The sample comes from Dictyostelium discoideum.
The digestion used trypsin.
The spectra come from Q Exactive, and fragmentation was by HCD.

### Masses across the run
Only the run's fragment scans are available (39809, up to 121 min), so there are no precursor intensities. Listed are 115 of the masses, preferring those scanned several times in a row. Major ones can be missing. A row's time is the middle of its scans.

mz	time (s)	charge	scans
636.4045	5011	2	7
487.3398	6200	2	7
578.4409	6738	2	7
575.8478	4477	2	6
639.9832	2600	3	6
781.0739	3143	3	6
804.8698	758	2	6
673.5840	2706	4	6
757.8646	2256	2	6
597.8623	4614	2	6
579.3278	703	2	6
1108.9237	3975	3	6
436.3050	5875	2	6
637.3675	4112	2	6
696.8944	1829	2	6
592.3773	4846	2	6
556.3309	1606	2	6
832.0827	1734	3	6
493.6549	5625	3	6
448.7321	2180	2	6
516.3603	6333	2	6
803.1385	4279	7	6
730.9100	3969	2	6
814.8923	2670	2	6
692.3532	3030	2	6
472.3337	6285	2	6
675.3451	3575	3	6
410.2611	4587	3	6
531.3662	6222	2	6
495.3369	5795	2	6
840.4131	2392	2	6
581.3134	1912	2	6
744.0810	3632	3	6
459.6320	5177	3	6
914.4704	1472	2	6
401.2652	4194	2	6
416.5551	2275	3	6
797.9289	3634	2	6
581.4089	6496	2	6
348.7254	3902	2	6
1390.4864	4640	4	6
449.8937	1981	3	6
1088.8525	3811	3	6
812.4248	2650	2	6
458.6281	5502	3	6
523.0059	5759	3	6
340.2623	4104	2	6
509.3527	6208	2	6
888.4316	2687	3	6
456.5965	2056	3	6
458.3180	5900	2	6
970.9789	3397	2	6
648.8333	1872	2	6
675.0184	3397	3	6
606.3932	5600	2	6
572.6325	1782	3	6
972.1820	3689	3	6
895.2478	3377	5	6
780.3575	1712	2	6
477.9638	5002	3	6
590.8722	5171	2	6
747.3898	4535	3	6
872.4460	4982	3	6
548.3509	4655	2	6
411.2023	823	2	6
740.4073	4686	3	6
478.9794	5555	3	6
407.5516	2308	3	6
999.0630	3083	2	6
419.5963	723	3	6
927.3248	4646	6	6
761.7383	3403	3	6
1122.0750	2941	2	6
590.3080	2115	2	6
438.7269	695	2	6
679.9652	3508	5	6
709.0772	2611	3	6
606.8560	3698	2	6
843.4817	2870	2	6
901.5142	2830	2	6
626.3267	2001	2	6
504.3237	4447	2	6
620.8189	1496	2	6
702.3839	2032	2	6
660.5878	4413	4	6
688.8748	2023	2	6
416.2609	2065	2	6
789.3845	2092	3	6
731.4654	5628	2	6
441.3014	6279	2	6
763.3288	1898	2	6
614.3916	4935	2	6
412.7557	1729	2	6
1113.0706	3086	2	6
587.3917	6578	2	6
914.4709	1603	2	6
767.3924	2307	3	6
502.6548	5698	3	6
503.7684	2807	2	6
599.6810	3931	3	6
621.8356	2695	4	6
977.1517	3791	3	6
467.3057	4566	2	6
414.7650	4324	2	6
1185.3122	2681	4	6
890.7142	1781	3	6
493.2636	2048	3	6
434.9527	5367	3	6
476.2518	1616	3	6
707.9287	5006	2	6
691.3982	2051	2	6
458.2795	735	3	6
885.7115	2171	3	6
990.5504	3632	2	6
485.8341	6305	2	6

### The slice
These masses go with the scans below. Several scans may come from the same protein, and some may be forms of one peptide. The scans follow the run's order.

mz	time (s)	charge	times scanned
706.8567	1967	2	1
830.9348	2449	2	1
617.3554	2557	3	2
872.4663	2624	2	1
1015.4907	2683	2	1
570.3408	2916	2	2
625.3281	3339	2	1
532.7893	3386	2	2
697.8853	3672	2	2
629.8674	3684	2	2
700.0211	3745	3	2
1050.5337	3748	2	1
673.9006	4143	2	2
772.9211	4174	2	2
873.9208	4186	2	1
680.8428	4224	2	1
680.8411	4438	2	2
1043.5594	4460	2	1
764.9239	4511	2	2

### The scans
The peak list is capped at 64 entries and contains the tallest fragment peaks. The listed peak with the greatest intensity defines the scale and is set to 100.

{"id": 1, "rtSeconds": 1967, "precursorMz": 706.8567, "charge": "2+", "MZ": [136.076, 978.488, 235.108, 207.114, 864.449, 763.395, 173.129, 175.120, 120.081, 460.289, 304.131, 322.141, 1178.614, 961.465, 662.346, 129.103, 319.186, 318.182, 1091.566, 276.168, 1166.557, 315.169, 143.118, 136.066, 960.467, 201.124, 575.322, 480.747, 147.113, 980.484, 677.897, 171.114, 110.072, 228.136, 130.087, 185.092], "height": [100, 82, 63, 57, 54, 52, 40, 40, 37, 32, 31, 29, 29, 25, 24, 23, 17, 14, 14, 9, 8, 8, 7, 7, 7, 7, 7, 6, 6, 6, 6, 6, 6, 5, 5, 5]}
Explained peaks:
175.120	y1 +R
276.168	y2 +T
460.289	y4 +AI
575.322	y5 +D
662.346	y6 +S
763.395	y7 +T
864.449	y8 +T
978.488	y9 +N
1091.566	y10 +L
1178.614	y11 +S
235.108	b2 +YA
322.141	b3 +S
960.467	y9-H2O
961.465	y9-NH3
480.747	y9-H2O++
304.131	b3-H2O
207.114	a2
173.129	int(SL-CO)
201.124	int(SL)
228.136	int(LN)
315.169	int(SLN)
136.076	Imm-Y
Top candidate: YASLNTTSDAITR
How sure: very strong

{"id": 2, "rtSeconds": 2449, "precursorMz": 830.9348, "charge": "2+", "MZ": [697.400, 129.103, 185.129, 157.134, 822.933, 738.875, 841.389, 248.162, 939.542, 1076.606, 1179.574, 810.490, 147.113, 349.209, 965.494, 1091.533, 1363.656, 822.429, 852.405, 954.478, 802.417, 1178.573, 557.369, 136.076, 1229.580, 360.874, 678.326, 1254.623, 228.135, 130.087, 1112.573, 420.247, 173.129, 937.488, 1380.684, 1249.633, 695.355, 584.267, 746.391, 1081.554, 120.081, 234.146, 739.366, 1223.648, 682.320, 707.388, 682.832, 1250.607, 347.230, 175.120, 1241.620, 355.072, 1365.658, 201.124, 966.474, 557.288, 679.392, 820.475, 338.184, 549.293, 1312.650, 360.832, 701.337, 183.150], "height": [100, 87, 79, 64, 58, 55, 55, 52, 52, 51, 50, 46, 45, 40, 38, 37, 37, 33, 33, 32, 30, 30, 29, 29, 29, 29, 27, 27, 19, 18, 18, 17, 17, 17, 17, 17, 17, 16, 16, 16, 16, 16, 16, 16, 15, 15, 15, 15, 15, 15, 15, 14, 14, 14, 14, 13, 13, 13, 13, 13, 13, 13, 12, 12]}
Explained peaks:
147.113	y1 +K
248.162	y2 +T
349.209	y3 +T
420.247	y4 +A
549.293	y5 +E
678.326	y6 +E
841.389	y7 +Y
954.478	y8 +L
1091.533	y9 +H
1178.573	y10 +S
1363.656	y12 +NA
682.320	y12++
738.875	y13++ +L
185.129	b2 +AL
707.388	b7
820.475	b8 +L
1112.573	b10 +YE
1241.620	b11 +E
1312.650	b12 +A
129.103	y1-H2O
130.087	y1-NH3
157.134	a2
679.392	a7
822.429	p-NH3++
228.135	int(LN)
338.184	int(SHL)
136.076	Imm-Y
822.933	p-NH3++ M+1
Top candidate: ALLNASHLYEEATTK
How sure: very strong

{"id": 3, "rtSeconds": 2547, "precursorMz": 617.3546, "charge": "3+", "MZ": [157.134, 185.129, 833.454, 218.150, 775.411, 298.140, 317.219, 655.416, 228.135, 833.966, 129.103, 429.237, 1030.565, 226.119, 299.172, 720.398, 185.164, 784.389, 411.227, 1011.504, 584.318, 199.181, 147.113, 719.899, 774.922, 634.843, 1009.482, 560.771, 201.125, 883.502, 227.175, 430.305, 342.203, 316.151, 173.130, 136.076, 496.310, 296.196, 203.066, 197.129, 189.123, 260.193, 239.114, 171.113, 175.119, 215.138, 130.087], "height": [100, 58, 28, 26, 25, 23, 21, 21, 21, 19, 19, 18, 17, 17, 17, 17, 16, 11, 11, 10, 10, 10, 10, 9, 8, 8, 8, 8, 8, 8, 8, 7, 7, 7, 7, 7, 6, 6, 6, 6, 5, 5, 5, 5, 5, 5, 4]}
Explained peaks:
147.113	y1 +K
218.150	y2 +A
317.219	y3 +V
430.305	y4 +I
655.416	y6 +PQ
883.502	y8 +NN
1030.565	y9 +F
584.318	y10++ +H
634.843	y11++ +T
719.899	y13++ +AV
833.454	y15++ +VQ
185.129	b2 +AI
129.103	y1-H2O
130.087	y1-NH3
201.125	y2-NH3
774.922	y14-H2O++
775.411	y14-NH3++
157.134	a2
171.113	int(AV)
226.119	int(PQ)
228.135	int(VQ)
239.114	int(TH)
299.172	int(VQA)
Top candidate: AIVQAVTHFNNPQIVAK
How sure: very strong

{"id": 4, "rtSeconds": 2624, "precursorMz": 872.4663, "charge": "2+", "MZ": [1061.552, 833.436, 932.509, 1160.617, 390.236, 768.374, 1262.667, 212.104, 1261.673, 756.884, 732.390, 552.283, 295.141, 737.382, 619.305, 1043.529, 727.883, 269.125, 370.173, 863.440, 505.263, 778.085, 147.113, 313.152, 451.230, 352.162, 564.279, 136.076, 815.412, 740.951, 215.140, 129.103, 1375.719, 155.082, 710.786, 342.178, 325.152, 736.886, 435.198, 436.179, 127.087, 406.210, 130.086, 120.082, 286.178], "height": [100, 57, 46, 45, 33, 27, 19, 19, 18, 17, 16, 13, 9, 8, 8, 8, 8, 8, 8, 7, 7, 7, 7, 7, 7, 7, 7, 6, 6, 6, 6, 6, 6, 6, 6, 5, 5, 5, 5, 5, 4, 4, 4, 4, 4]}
Explained peaks:
147.113	y1 +K
390.236	y4 +GSV
505.263	y5 +D
619.305	y6 +N
732.390	y7 +L
833.436	y8 +T
932.509	y9 +V
1061.552	y10 +E
1160.617	y11 +V
1261.673	y12 +T
1375.719	y13 +N
736.886	y14++ +P
215.140	b2 +IT
129.103	y1-H2O
130.086	y1-NH3
727.883	y14-H2O++
756.884	y15-NH3++
127.087	int(GP-CO)
155.082	int(GP)
212.104	int(PN)
269.125	int(GPN)
295.141	int(PNT-H2O)
313.152	int(PNT)
370.173	int(TGPN)
737.382	y14++ M+1
1262.667	y12 M+1
Top candidate: ITGPNTVEVTLNDGSVK
How sure: very strong

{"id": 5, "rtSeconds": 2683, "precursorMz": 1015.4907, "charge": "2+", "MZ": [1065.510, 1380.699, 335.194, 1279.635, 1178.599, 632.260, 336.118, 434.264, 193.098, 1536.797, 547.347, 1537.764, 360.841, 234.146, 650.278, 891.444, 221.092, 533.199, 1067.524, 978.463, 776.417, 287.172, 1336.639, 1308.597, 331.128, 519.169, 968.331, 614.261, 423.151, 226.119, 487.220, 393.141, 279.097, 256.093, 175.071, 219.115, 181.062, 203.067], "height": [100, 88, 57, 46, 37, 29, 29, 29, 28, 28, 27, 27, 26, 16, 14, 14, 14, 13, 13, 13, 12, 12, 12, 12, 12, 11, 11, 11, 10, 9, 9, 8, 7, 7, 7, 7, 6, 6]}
Explained peaks:
234.146	y2 +SK
335.194	y3 +T
434.264	y4 +V
547.347	y5 +L
776.417	y7 +ND
891.444	y8 +D
978.463	y9 +S
1065.510	y10 +S
1178.599	y11 +I
1279.635	y12 +T
1380.699	y13 +T
1536.797	y15 +GV
221.092	b2 +GY
336.118	b3 +D
423.151	b4 +S
650.278	b7 +AGV
533.199	b6-H2O
632.260	b7-H2O
193.098	a2
175.071	int(SS)
203.067	int(DS)
279.097	int(YD)
331.128	int(DSAG)
Top candidate: GYDSAGVTTISSDNDLVTSK
How sure: very strong

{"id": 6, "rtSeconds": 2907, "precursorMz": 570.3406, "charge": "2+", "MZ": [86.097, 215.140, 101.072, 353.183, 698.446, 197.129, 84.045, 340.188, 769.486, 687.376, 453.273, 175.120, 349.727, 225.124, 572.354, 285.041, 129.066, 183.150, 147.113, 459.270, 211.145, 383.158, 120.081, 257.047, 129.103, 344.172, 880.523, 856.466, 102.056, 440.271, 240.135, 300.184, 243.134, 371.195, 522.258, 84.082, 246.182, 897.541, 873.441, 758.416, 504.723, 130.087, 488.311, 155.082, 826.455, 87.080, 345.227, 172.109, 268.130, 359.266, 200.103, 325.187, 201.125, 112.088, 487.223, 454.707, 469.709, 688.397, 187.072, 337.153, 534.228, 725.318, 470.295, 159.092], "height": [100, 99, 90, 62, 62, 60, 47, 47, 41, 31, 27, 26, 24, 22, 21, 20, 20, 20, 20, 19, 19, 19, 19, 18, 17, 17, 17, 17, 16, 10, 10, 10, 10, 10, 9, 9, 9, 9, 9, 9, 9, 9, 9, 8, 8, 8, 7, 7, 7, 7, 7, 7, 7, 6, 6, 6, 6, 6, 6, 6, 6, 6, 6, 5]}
Explained peaks:
147.113	y1 +K
246.182	y2 +V
359.266	y3 +L
488.311	y4 +E
698.446	y6 +PL
349.727	y6++
769.486	y7 +A
897.541	y8 +Q
243.134	b2 +EI
371.195	b3 +Q
129.103	y1-H2O
130.087	y1-NH3
470.295	y4-H2O
880.523	y8-NH3
440.271	y8-H2O++
225.124	b2-H2O
353.183	b3-H2O
522.258	b5-NH3
102.056	a1
215.140	a2
172.109	int(QA-CO)
183.150	int(PL-CO)
200.103	int(QA)
211.145	int(PL)
340.188	int(PLE)
453.273	int(PLEL)
84.045	Imm-E-H2O
84.082	Imm-K-NH3
86.097	Imm-L/I
101.072	Imm-Q
Top candidate: EIQAPLELVK
How sure: very strong

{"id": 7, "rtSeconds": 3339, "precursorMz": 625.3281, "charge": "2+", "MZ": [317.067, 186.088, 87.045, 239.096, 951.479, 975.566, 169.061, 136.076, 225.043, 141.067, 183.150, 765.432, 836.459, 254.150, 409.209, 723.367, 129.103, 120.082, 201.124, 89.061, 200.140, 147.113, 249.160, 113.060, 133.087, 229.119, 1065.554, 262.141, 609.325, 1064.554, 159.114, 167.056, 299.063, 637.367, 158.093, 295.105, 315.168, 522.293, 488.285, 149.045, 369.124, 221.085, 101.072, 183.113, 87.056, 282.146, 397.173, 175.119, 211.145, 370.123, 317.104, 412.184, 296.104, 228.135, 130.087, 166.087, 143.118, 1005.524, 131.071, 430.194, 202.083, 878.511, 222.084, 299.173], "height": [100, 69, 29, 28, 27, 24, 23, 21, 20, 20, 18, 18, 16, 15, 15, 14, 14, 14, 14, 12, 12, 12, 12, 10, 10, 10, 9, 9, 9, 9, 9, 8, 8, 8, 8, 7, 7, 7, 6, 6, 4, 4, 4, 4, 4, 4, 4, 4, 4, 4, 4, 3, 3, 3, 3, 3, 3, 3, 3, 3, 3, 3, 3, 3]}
Explained peaks:
147.113	y1 +K
262.141	y2 +D
409.209	y3 +F
522.293	y4 +L
609.325	y5 +S
723.367	y6 +N
836.459	y7 +I
951.479	y8 +D
1064.554	y9 +I
186.088	b2 +AN
299.173	b3 +I
129.103	y1-H2O
130.087	y1-NH3
169.061	b2-NH3
282.146	b3-NH3
397.173	b4-NH3
158.093	a2
315.168	int(INS)
430.194	int(DINS)
87.056	Imm-N
120.082	Imm-F
1065.554	y9 M+1
Top candidate: ANIDINSLFDK
How sure: very strong

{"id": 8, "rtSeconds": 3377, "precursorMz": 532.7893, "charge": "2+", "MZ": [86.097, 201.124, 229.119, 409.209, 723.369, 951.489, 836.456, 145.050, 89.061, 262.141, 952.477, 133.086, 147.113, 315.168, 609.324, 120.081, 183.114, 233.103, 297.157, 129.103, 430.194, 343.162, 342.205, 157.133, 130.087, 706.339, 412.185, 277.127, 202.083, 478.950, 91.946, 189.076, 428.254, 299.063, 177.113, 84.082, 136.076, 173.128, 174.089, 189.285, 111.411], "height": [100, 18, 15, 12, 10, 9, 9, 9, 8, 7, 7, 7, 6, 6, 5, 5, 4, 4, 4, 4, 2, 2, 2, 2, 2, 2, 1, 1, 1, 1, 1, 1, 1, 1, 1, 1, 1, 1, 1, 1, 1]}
Against scan 7, the neutral mass is about 185.08 Da lighter. Recurring here: scan 7's y1, y2, y3, y5, y6, y7 and y8.
Explained peaks:
147.113	y1 +K
262.141	y2 +D
409.209	y3 +F
609.324	y5 +SL
723.369	y6 +N
836.456	y7 +I
951.489	y8 +D
229.119	b2 +ID
342.205	b3 +I
129.103	y1-H2O
130.087	y1-NH3
706.339	y6-NH3
201.124	a2
174.089	int(NS-CO)
202.083	int(NS)
297.157	int(INS-H2O)
315.168	int(INS)
343.162	int(DIN)
428.254	int(INSL)
430.194	int(DINS)
84.082	Imm-K-NH3
86.097	Imm-L/I
120.081	Imm-F
Top candidate: IDINSLFDK
How sure: very strong

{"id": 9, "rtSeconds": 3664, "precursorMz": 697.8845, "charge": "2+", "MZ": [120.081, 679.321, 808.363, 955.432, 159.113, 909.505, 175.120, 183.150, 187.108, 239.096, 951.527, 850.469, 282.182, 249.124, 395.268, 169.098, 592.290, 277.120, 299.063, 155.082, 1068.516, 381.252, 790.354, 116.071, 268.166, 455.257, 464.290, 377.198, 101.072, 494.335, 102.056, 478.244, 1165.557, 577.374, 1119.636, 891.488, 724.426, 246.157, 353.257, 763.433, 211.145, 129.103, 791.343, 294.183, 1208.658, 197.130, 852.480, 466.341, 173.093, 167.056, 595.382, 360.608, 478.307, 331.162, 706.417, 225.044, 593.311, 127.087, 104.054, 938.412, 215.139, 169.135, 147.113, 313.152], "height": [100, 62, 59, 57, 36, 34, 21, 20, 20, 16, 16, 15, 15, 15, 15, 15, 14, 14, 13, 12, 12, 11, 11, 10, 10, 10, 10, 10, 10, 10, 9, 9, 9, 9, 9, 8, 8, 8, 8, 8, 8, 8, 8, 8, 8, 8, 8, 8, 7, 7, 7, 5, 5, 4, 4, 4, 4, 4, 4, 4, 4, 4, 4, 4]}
Explained peaks:
147.113	y1 +K
294.183	y2 +F
464.290	y4 +GL
706.417	y6 +IE
763.433	y7 +G
850.469	y8 +S
951.527	y9 +T
1208.658	y12 +SGL
187.108	b2 +SV
331.162	b4 +SG
129.103	y1-H2O
169.098	b2-H2O
313.152	b4-H2O
159.113	a2
102.056	Imm-E
120.081	Imm-F
Top candidate: SVSGLTSGIEGLFK
How sure: very strong

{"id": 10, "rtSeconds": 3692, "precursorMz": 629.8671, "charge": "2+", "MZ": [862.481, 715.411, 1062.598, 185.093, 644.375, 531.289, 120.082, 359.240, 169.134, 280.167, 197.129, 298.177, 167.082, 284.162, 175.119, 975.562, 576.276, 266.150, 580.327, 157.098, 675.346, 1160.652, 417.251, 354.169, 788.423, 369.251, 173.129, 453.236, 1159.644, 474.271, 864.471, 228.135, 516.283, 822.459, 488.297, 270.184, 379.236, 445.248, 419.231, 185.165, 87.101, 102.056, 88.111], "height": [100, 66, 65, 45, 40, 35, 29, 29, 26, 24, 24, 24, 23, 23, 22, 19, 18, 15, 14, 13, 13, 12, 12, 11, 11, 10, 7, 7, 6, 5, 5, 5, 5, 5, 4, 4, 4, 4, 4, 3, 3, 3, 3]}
Explained peaks:
175.119	y1 +R
359.240	y3 +AI
474.271	y4 +D
531.289	y5 +G
644.375	y6 +I
715.411	y7 +A
862.481	y8 +F
975.562	y9 +I
1062.598	y10 +S
1159.644	y11 +P
580.327	y11++
197.129	b2 +VP
284.162	b3 +S
266.150	b3-H2O
379.236	b4-H2O
169.134	a2
157.098	int(PS-CO)
167.082	int(PS-H2O)
185.093	int(PS)
280.167	int(PSI-H2O)
298.177	int(PSI)
419.231	int(SIFA)
445.248	int(PSIF)
516.283	int(PSIFA)
120.082	Imm-F
Top candidate: VPSIFAIGDAIR
How sure: very strong

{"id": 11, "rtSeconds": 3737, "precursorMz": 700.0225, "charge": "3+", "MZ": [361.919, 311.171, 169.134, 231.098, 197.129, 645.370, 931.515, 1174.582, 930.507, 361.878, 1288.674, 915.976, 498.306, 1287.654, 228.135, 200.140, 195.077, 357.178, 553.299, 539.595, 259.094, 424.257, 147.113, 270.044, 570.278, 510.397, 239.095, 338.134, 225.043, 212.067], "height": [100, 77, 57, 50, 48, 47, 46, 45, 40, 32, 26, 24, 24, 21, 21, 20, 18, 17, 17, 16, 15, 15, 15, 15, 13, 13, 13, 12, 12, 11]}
Explained peaks:
147.113	y1 +K
498.306	y4 +HLT
645.370	y5 +F
930.507	y8 +GDI
1174.582	y10 +DE
1287.654	y11 +L
259.094	b2 +EE
338.134	b3-H2O
231.098	a2
311.171	int(PVN)
357.178	int(NLE)
424.257	int(PVNL)
553.299	int(PVNLE)
931.515	y8 M+1
Top candidate: EEPVNLELDEGDIFHLTK
How sure: strong

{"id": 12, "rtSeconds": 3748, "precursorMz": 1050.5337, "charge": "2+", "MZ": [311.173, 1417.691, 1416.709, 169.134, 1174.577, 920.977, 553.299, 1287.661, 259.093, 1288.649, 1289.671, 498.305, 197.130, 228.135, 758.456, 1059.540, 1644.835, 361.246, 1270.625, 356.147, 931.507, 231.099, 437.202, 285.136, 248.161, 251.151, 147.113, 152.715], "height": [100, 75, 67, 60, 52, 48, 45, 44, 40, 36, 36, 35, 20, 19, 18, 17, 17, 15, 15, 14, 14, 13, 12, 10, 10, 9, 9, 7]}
Explained peaks:
147.113	y1 +K
248.161	y2 +T
361.246	y3 +L
498.305	y4 +H
758.456	y6 +IF
1059.540	y9 +EGD
1174.577	y10 +D
1287.661	y11 +L
1416.709	y12 +E
259.093	b2 +EE
356.147	b3 +P
1270.625	y11-NH3
437.202	b4-H2O
231.099	a2
169.134	int(PV-CO)
197.130	int(PV)
228.135	int(NL)
251.151	int(HL)
285.136	int(FH)
311.173	int(PVN)
553.299	int(PVNLE)
Top candidate: EEPVNLELDEGDIFHLTK picked at isotope +2
How sure: moderate
Not ruled out: EEPVN[+0.9840]LELDEGDIFHLTK picked at isotope +1 (very weak)
The 1 Da shift has two readings: isotope or deamidation.

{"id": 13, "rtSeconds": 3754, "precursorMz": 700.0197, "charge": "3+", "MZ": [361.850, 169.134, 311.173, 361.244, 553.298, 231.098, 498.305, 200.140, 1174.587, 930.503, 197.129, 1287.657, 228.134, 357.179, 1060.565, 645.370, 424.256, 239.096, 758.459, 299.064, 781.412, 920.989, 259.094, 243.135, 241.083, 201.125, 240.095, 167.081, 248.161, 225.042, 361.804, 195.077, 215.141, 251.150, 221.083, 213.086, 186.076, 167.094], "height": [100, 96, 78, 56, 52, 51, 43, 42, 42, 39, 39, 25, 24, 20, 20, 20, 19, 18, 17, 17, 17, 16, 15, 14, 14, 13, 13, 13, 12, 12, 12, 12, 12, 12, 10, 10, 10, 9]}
The same precursor as scan 11 and at about the same time. The peaks in common include scan 11's b2, y4, y5, y8, y10 and y11.
Explained peaks:
248.161	y2 +TK
361.244	y3 +L
498.305	y4 +H
645.370	y5 +F
758.459	y6 +I
930.503	y8 +GD
1174.587	y10 +DE
1287.657	y11 +L
259.094	b2 +EE
241.083	b2-H2O
231.098	a2
311.173	int(PVN)
357.179	int(NLE)
424.256	int(PVNL)
553.298	int(PVNLE)
Top candidate: EEPVNLELDEGDIFHLTK
How sure: very strong

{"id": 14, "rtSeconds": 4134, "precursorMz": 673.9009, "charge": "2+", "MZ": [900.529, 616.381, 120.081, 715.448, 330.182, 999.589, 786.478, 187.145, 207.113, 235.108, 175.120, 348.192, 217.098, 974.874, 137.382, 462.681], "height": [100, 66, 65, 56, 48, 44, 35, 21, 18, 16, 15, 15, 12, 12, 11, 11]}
Explained peaks:
175.120	y1 +R
616.381	y6
715.448	y7 +V
786.478	y8 +A
900.529	y9 +N
999.589	y10 +V
235.108	b2 +FS
348.192	b3 +I
217.098	b2-H2O
330.182	b3-H2O
207.113	a2
120.081	Imm-F
Top candidate: FSIVNAVGSLIAR
How sure: very strong

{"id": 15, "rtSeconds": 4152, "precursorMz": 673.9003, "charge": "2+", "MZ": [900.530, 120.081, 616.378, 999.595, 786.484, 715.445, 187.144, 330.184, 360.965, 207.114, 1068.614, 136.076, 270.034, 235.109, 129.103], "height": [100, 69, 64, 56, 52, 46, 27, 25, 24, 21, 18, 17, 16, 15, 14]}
Same precursor as scan 14 and at about the same time. The peaks in common include that scan's b2, y6, y7, y8, y9 and y10.
Explained peaks:
616.378	y6
715.445	y7 +V
786.484	y8 +A
900.530	y9 +N
999.595	y10 +V
235.109	b2 +FS
330.184	b3-H2O
207.114	a2
120.081	Imm-F
Top candidate: FSIVNAVGSLIAR
How sure: very strong

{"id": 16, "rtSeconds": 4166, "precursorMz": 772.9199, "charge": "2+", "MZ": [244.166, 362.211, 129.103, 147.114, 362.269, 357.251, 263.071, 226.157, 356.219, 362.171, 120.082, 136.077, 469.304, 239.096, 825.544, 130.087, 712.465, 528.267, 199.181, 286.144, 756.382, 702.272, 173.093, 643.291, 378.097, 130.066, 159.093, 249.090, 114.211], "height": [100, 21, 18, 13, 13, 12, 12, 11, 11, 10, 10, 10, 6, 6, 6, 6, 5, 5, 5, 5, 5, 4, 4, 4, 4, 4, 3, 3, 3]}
Explained peaks:
147.114	y1 +K
244.166	y2 +P
357.251	y3 +I
712.465	y6 +EII
825.544	y7 +L
173.093	b2 +AT
129.103	y1-H2O
130.087	y1-NH3
226.157	y2-H2O
702.272	b7-H2O
249.090	int(TM[+15.9949])
263.071	int(M[+15.9949]D)
286.144	int(DGL)
356.219	int(LLE)
378.097	int(M[+15.9949]DD)
469.304	int(LLEI)
Top candidate: ATM[+15.9949]DDGLLEIIIPK
How sure: strong

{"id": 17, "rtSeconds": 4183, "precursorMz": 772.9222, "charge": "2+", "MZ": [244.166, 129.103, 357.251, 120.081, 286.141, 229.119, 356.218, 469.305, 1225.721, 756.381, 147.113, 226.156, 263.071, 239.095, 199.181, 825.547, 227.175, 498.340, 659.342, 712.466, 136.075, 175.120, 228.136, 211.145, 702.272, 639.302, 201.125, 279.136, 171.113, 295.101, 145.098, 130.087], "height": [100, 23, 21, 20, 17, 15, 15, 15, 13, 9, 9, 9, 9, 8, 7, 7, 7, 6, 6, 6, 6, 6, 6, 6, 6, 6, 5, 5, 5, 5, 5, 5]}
Same precursor as scan 16 and at about the same time. The peaks in common include scan 16's y1, y2, y3, y6 and y7.
Explained peaks:
147.113	y1 +K
244.166	y2 +P
357.251	y3 +I
712.466	y6 +EII
825.547	y7 +L
1225.721	y11
129.103	y1-H2O
130.087	y1-NH3
226.156	y2-H2O
702.272	b7-H2O
145.098	a2
171.113	int(GL)
199.181	int(LL-CO)
211.145	int(IP)
227.175	int(LL)
263.071	int(M[+15.9949]D)
286.141	int(DGL)
356.218	int(LLE)
469.305	int(LLEI)
Top candidate: ATM[+15.9949]DDGLLEIIIPK
How sure: strong

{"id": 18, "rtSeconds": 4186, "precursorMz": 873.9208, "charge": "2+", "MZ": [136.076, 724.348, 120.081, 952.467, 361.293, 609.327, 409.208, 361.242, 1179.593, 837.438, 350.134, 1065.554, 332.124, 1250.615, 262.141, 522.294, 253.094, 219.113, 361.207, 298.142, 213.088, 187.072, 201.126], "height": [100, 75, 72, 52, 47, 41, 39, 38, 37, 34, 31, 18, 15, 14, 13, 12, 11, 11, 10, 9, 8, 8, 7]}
Relative to scan 7, the neutral mass is about 497.19 Da heavier. Recurring here: scan 7's y2, y3, y4 and y5.
Explained peaks:
262.141	y2 +DK
409.208	y3 +F
522.294	y4 +L
609.327	y5 +S
724.348	y6 +N[+0.9840]
837.438	y7 +I
952.467	y8 +D
1065.554	y9 +I
1179.593	y10 +N
187.072	b2 +EG
350.134	b3 +Y
332.124	b3-H2O
201.126	int(SL)
219.113	int(FA)
120.081	Imm-F
136.076	Imm-Y
Top candidate: EGYFANIDIN[+0.9840]SLFDK
How sure: very strong

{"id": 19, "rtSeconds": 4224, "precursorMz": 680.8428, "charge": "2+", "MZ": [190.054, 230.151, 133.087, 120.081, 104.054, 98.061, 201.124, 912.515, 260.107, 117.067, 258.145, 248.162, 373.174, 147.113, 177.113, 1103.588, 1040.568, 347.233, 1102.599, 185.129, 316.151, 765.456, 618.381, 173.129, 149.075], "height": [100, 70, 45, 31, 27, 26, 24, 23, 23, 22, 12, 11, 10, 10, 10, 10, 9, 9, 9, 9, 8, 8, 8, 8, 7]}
Explained peaks:
147.113	y1 +K
248.162	y2 +T
347.233	y3 +V
618.381	y6 +GTI
765.456	y7 +F
912.515	y8 +F
1040.568	y9 +Q
190.054	b1 +[+42.0106]-M[+15.9949]
230.151	y2-H2O
173.129	int(VT-CO)
201.124	int(VT)
260.107	int(MQ)
104.054	Imm-M
120.081	Imm-F
Top candidate: [+42.0106]-M[+15.9949]MQFFGTIVTK
How sure: strong
Not ruled out: [+42.0106]-MM[+15.9949]QFFGTIVTK (very weak)
Localization is not certain.

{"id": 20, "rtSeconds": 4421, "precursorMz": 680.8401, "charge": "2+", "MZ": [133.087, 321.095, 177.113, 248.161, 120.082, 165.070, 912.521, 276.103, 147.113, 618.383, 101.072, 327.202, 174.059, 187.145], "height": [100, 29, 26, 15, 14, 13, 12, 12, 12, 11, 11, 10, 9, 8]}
Same precursor as scan 19, but 3 min later. A modification may sit on another residue here, which would move the fragments between the two sites. Recurring here: that scan's y1, y2, y6 and y8.
Explained peaks:
147.113	y1 +K
248.161	y2 +T
618.383	y6
912.521	y8 +FF
174.059	b1 +[+42.0106]-M
321.095	b2 +M[+15.9949]
101.072	Imm-Q
120.082	Imm-F
Top candidate: [+42.0106]-MM[+15.9949]QFFGTIVTK
How sure: moderate
Not ruled out: [+42.0106]-M[+15.9949]MQFFGTIVTK (very weak)
Localization is not certain.

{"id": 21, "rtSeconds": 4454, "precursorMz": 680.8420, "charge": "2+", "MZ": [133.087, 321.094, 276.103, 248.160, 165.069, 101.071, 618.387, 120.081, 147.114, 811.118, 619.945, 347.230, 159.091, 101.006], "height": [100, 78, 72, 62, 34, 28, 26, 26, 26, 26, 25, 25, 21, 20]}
Same precursor as scan 19, but 4 min later. A modification may sit on another residue here, which would move the fragments between the two sites. Recurring here: that scan's y1, y2, y3 and y6.
Explained peaks:
147.114	y1 +K
248.160	y2 +T
347.230	y3 +V
618.387	y6 +GTI
321.094	b2 +[+42.0106]-MM[+15.9949]
276.103	int(M[+15.9949]Q)
101.071	Imm-Q
120.081	Imm-F
Top candidate: [+42.0106]-MM[+15.9949]QFFGTIVTK
How sure: weak
Not ruled out: [+42.0106]-M[+15.9949]MQFFGTIVTK (very weak)
Localization is not certain.

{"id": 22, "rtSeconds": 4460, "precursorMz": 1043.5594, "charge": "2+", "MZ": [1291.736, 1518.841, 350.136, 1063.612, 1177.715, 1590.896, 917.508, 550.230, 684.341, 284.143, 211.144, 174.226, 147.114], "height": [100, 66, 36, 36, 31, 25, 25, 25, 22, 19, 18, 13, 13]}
Against scan 18, this peptide measures about 339.28 Da heavier. Recurring here: scan 18's b3. Shifted by that mass: scan 18's y6 to 1063.612 (y9 here), y8 to 1291.736 (y11 here), y10 to 1518.841 (y13 here).
Explained peaks:
147.114	y1 +K
1063.612	y9
1291.736	y11 +DI
1518.841	y13 +NI
350.136	b3 +EGY
550.230	b5-H2O
Top candidate: EGYFANIDINSLFDKVIK
How sure: strong

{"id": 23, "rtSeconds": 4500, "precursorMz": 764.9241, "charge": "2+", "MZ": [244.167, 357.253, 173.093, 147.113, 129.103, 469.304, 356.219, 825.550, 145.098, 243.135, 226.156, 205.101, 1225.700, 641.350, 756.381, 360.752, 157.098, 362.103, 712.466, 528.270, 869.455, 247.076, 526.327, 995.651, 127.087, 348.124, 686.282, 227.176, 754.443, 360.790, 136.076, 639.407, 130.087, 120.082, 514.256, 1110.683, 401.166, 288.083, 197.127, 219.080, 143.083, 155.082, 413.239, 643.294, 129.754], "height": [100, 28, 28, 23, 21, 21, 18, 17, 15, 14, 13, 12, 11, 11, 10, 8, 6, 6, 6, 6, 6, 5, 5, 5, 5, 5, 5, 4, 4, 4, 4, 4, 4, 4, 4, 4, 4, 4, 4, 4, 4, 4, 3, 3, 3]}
Against scan 16, this peptide measures about 15.99 Da lighter. Shared peaks include that scan's b2, y1, y2, y3, y6 and y7.
Explained peaks:
147.113	y1 +K
244.167	y2 +P
357.253	y3 +I
712.466	y6 +EII
825.550	y7 +L
995.651	y9 +GL
1110.683	y10 +D
1225.700	y11 +D
173.093	b2 +AT
129.103	y1-H2O
130.087	y1-NH3
226.156	y2-H2O
155.082	b2-H2O
686.282	b7-H2O
145.098	a2
219.080	int(MD-CO)
227.176	int(LL)
243.135	int(LE)
247.076	int(MD)
288.083	int(DDG)
348.124	int(TMD)
356.219	int(LLE)
362.103	int(MDD)
401.166	int(DDGL)
413.239	int(GLLE)
469.304	int(LLEI)
Top candidate: ATMDDGLLEIIIPK
How sure: very strong

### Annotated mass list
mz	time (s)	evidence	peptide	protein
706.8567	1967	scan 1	YASLNTTSDAITR	Glutamine--fructose-6-phosphate aminotransferase [isomerizing] (Q54LK1)
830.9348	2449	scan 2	ALLNASHLYEEATTK	lpd
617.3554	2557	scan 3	AIVQAVTHFNNPQIVAK	pdx1
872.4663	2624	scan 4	ITGPNTVEVTLNDGSVK	lpd
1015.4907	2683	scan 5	GYDSAGVTTISSDNDLVTSK	Glutamine--fructose-6-phosphate aminotransferase [isomerizing] (Q54LK1)
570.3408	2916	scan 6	EIQAPLELVK	pdx1
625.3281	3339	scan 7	ANIDINSLFDK	DDB_G0275795
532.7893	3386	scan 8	IDINSLFDK	DDB_G0275795
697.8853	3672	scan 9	SVSGLTSGIEGLFK	lpd
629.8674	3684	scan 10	VPSIFAIGDAIR	lpd
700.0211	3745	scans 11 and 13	EEPVNLELDEGDIFHLTK	hspC
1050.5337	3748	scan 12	EEPVNLELDEGDIFHLTK picked at isotope +2 (uncertain)	hspC
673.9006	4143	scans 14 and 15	FSIVNAVGSLIAR	Glutamine--fructose-6-phosphate aminotransferase [isomerizing] (Q54LK1)
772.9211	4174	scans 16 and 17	ATM[+15.9949]DDGLLEIIIPK	hspK
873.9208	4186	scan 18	EGYFANIDIN[+0.9840]SLFDK	DDB_G0275795
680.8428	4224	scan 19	[+42.0106]-M[+15.9949]MQFFGTIVTK (site uncertain)	hspC
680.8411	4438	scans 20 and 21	[+42.0106]-MM[+15.9949]QFFGTIVTK (site uncertain)	hspC
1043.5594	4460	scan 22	EGYFANIDINSLFDKVIK	DDB_G0275795
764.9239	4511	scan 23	ATMDDGLLEIIIPK	hspK

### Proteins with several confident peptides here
- Scans 1, 5, 14 and 15: 3 peptides of Glutamine--fructose-6-phosphate aminotransferase [isomerizing] (DDB_G0286603, Q54LK1). These scans cover residues 69-101 and 414-426 of its 649 residues.
- Scans 2, 4, 9 and 10: 4 peptides of Dihydrolipoyl dehydrogenase, mitochondrial (lpd, Q54EW8). These scans cover residues 71-85, 110-123, 136-152 and 327-338 of its 488 residues.
- Scans 3 and 6: 2 peptides of Probable pyridoxal 5'-phosphate synthase subunit pdx1 (pdx1, Q54J47). These scans cover residues 197-206 and 259-275 of its 305 residues.
- Scans 7, 8, 18 and 22: 4 peptides of PH domain-containing protein DDB_G0275795 (DDB_G0275795, Q1ZXL0). These scans cover residues 772-789 of its 808 residues.
- Scans 11, 12, 13, 19, 20 and 21: 2 peptides of 32 kDa heat shock protein (hspC, P54658). These scans cover residues 1-29 of its 281 residues.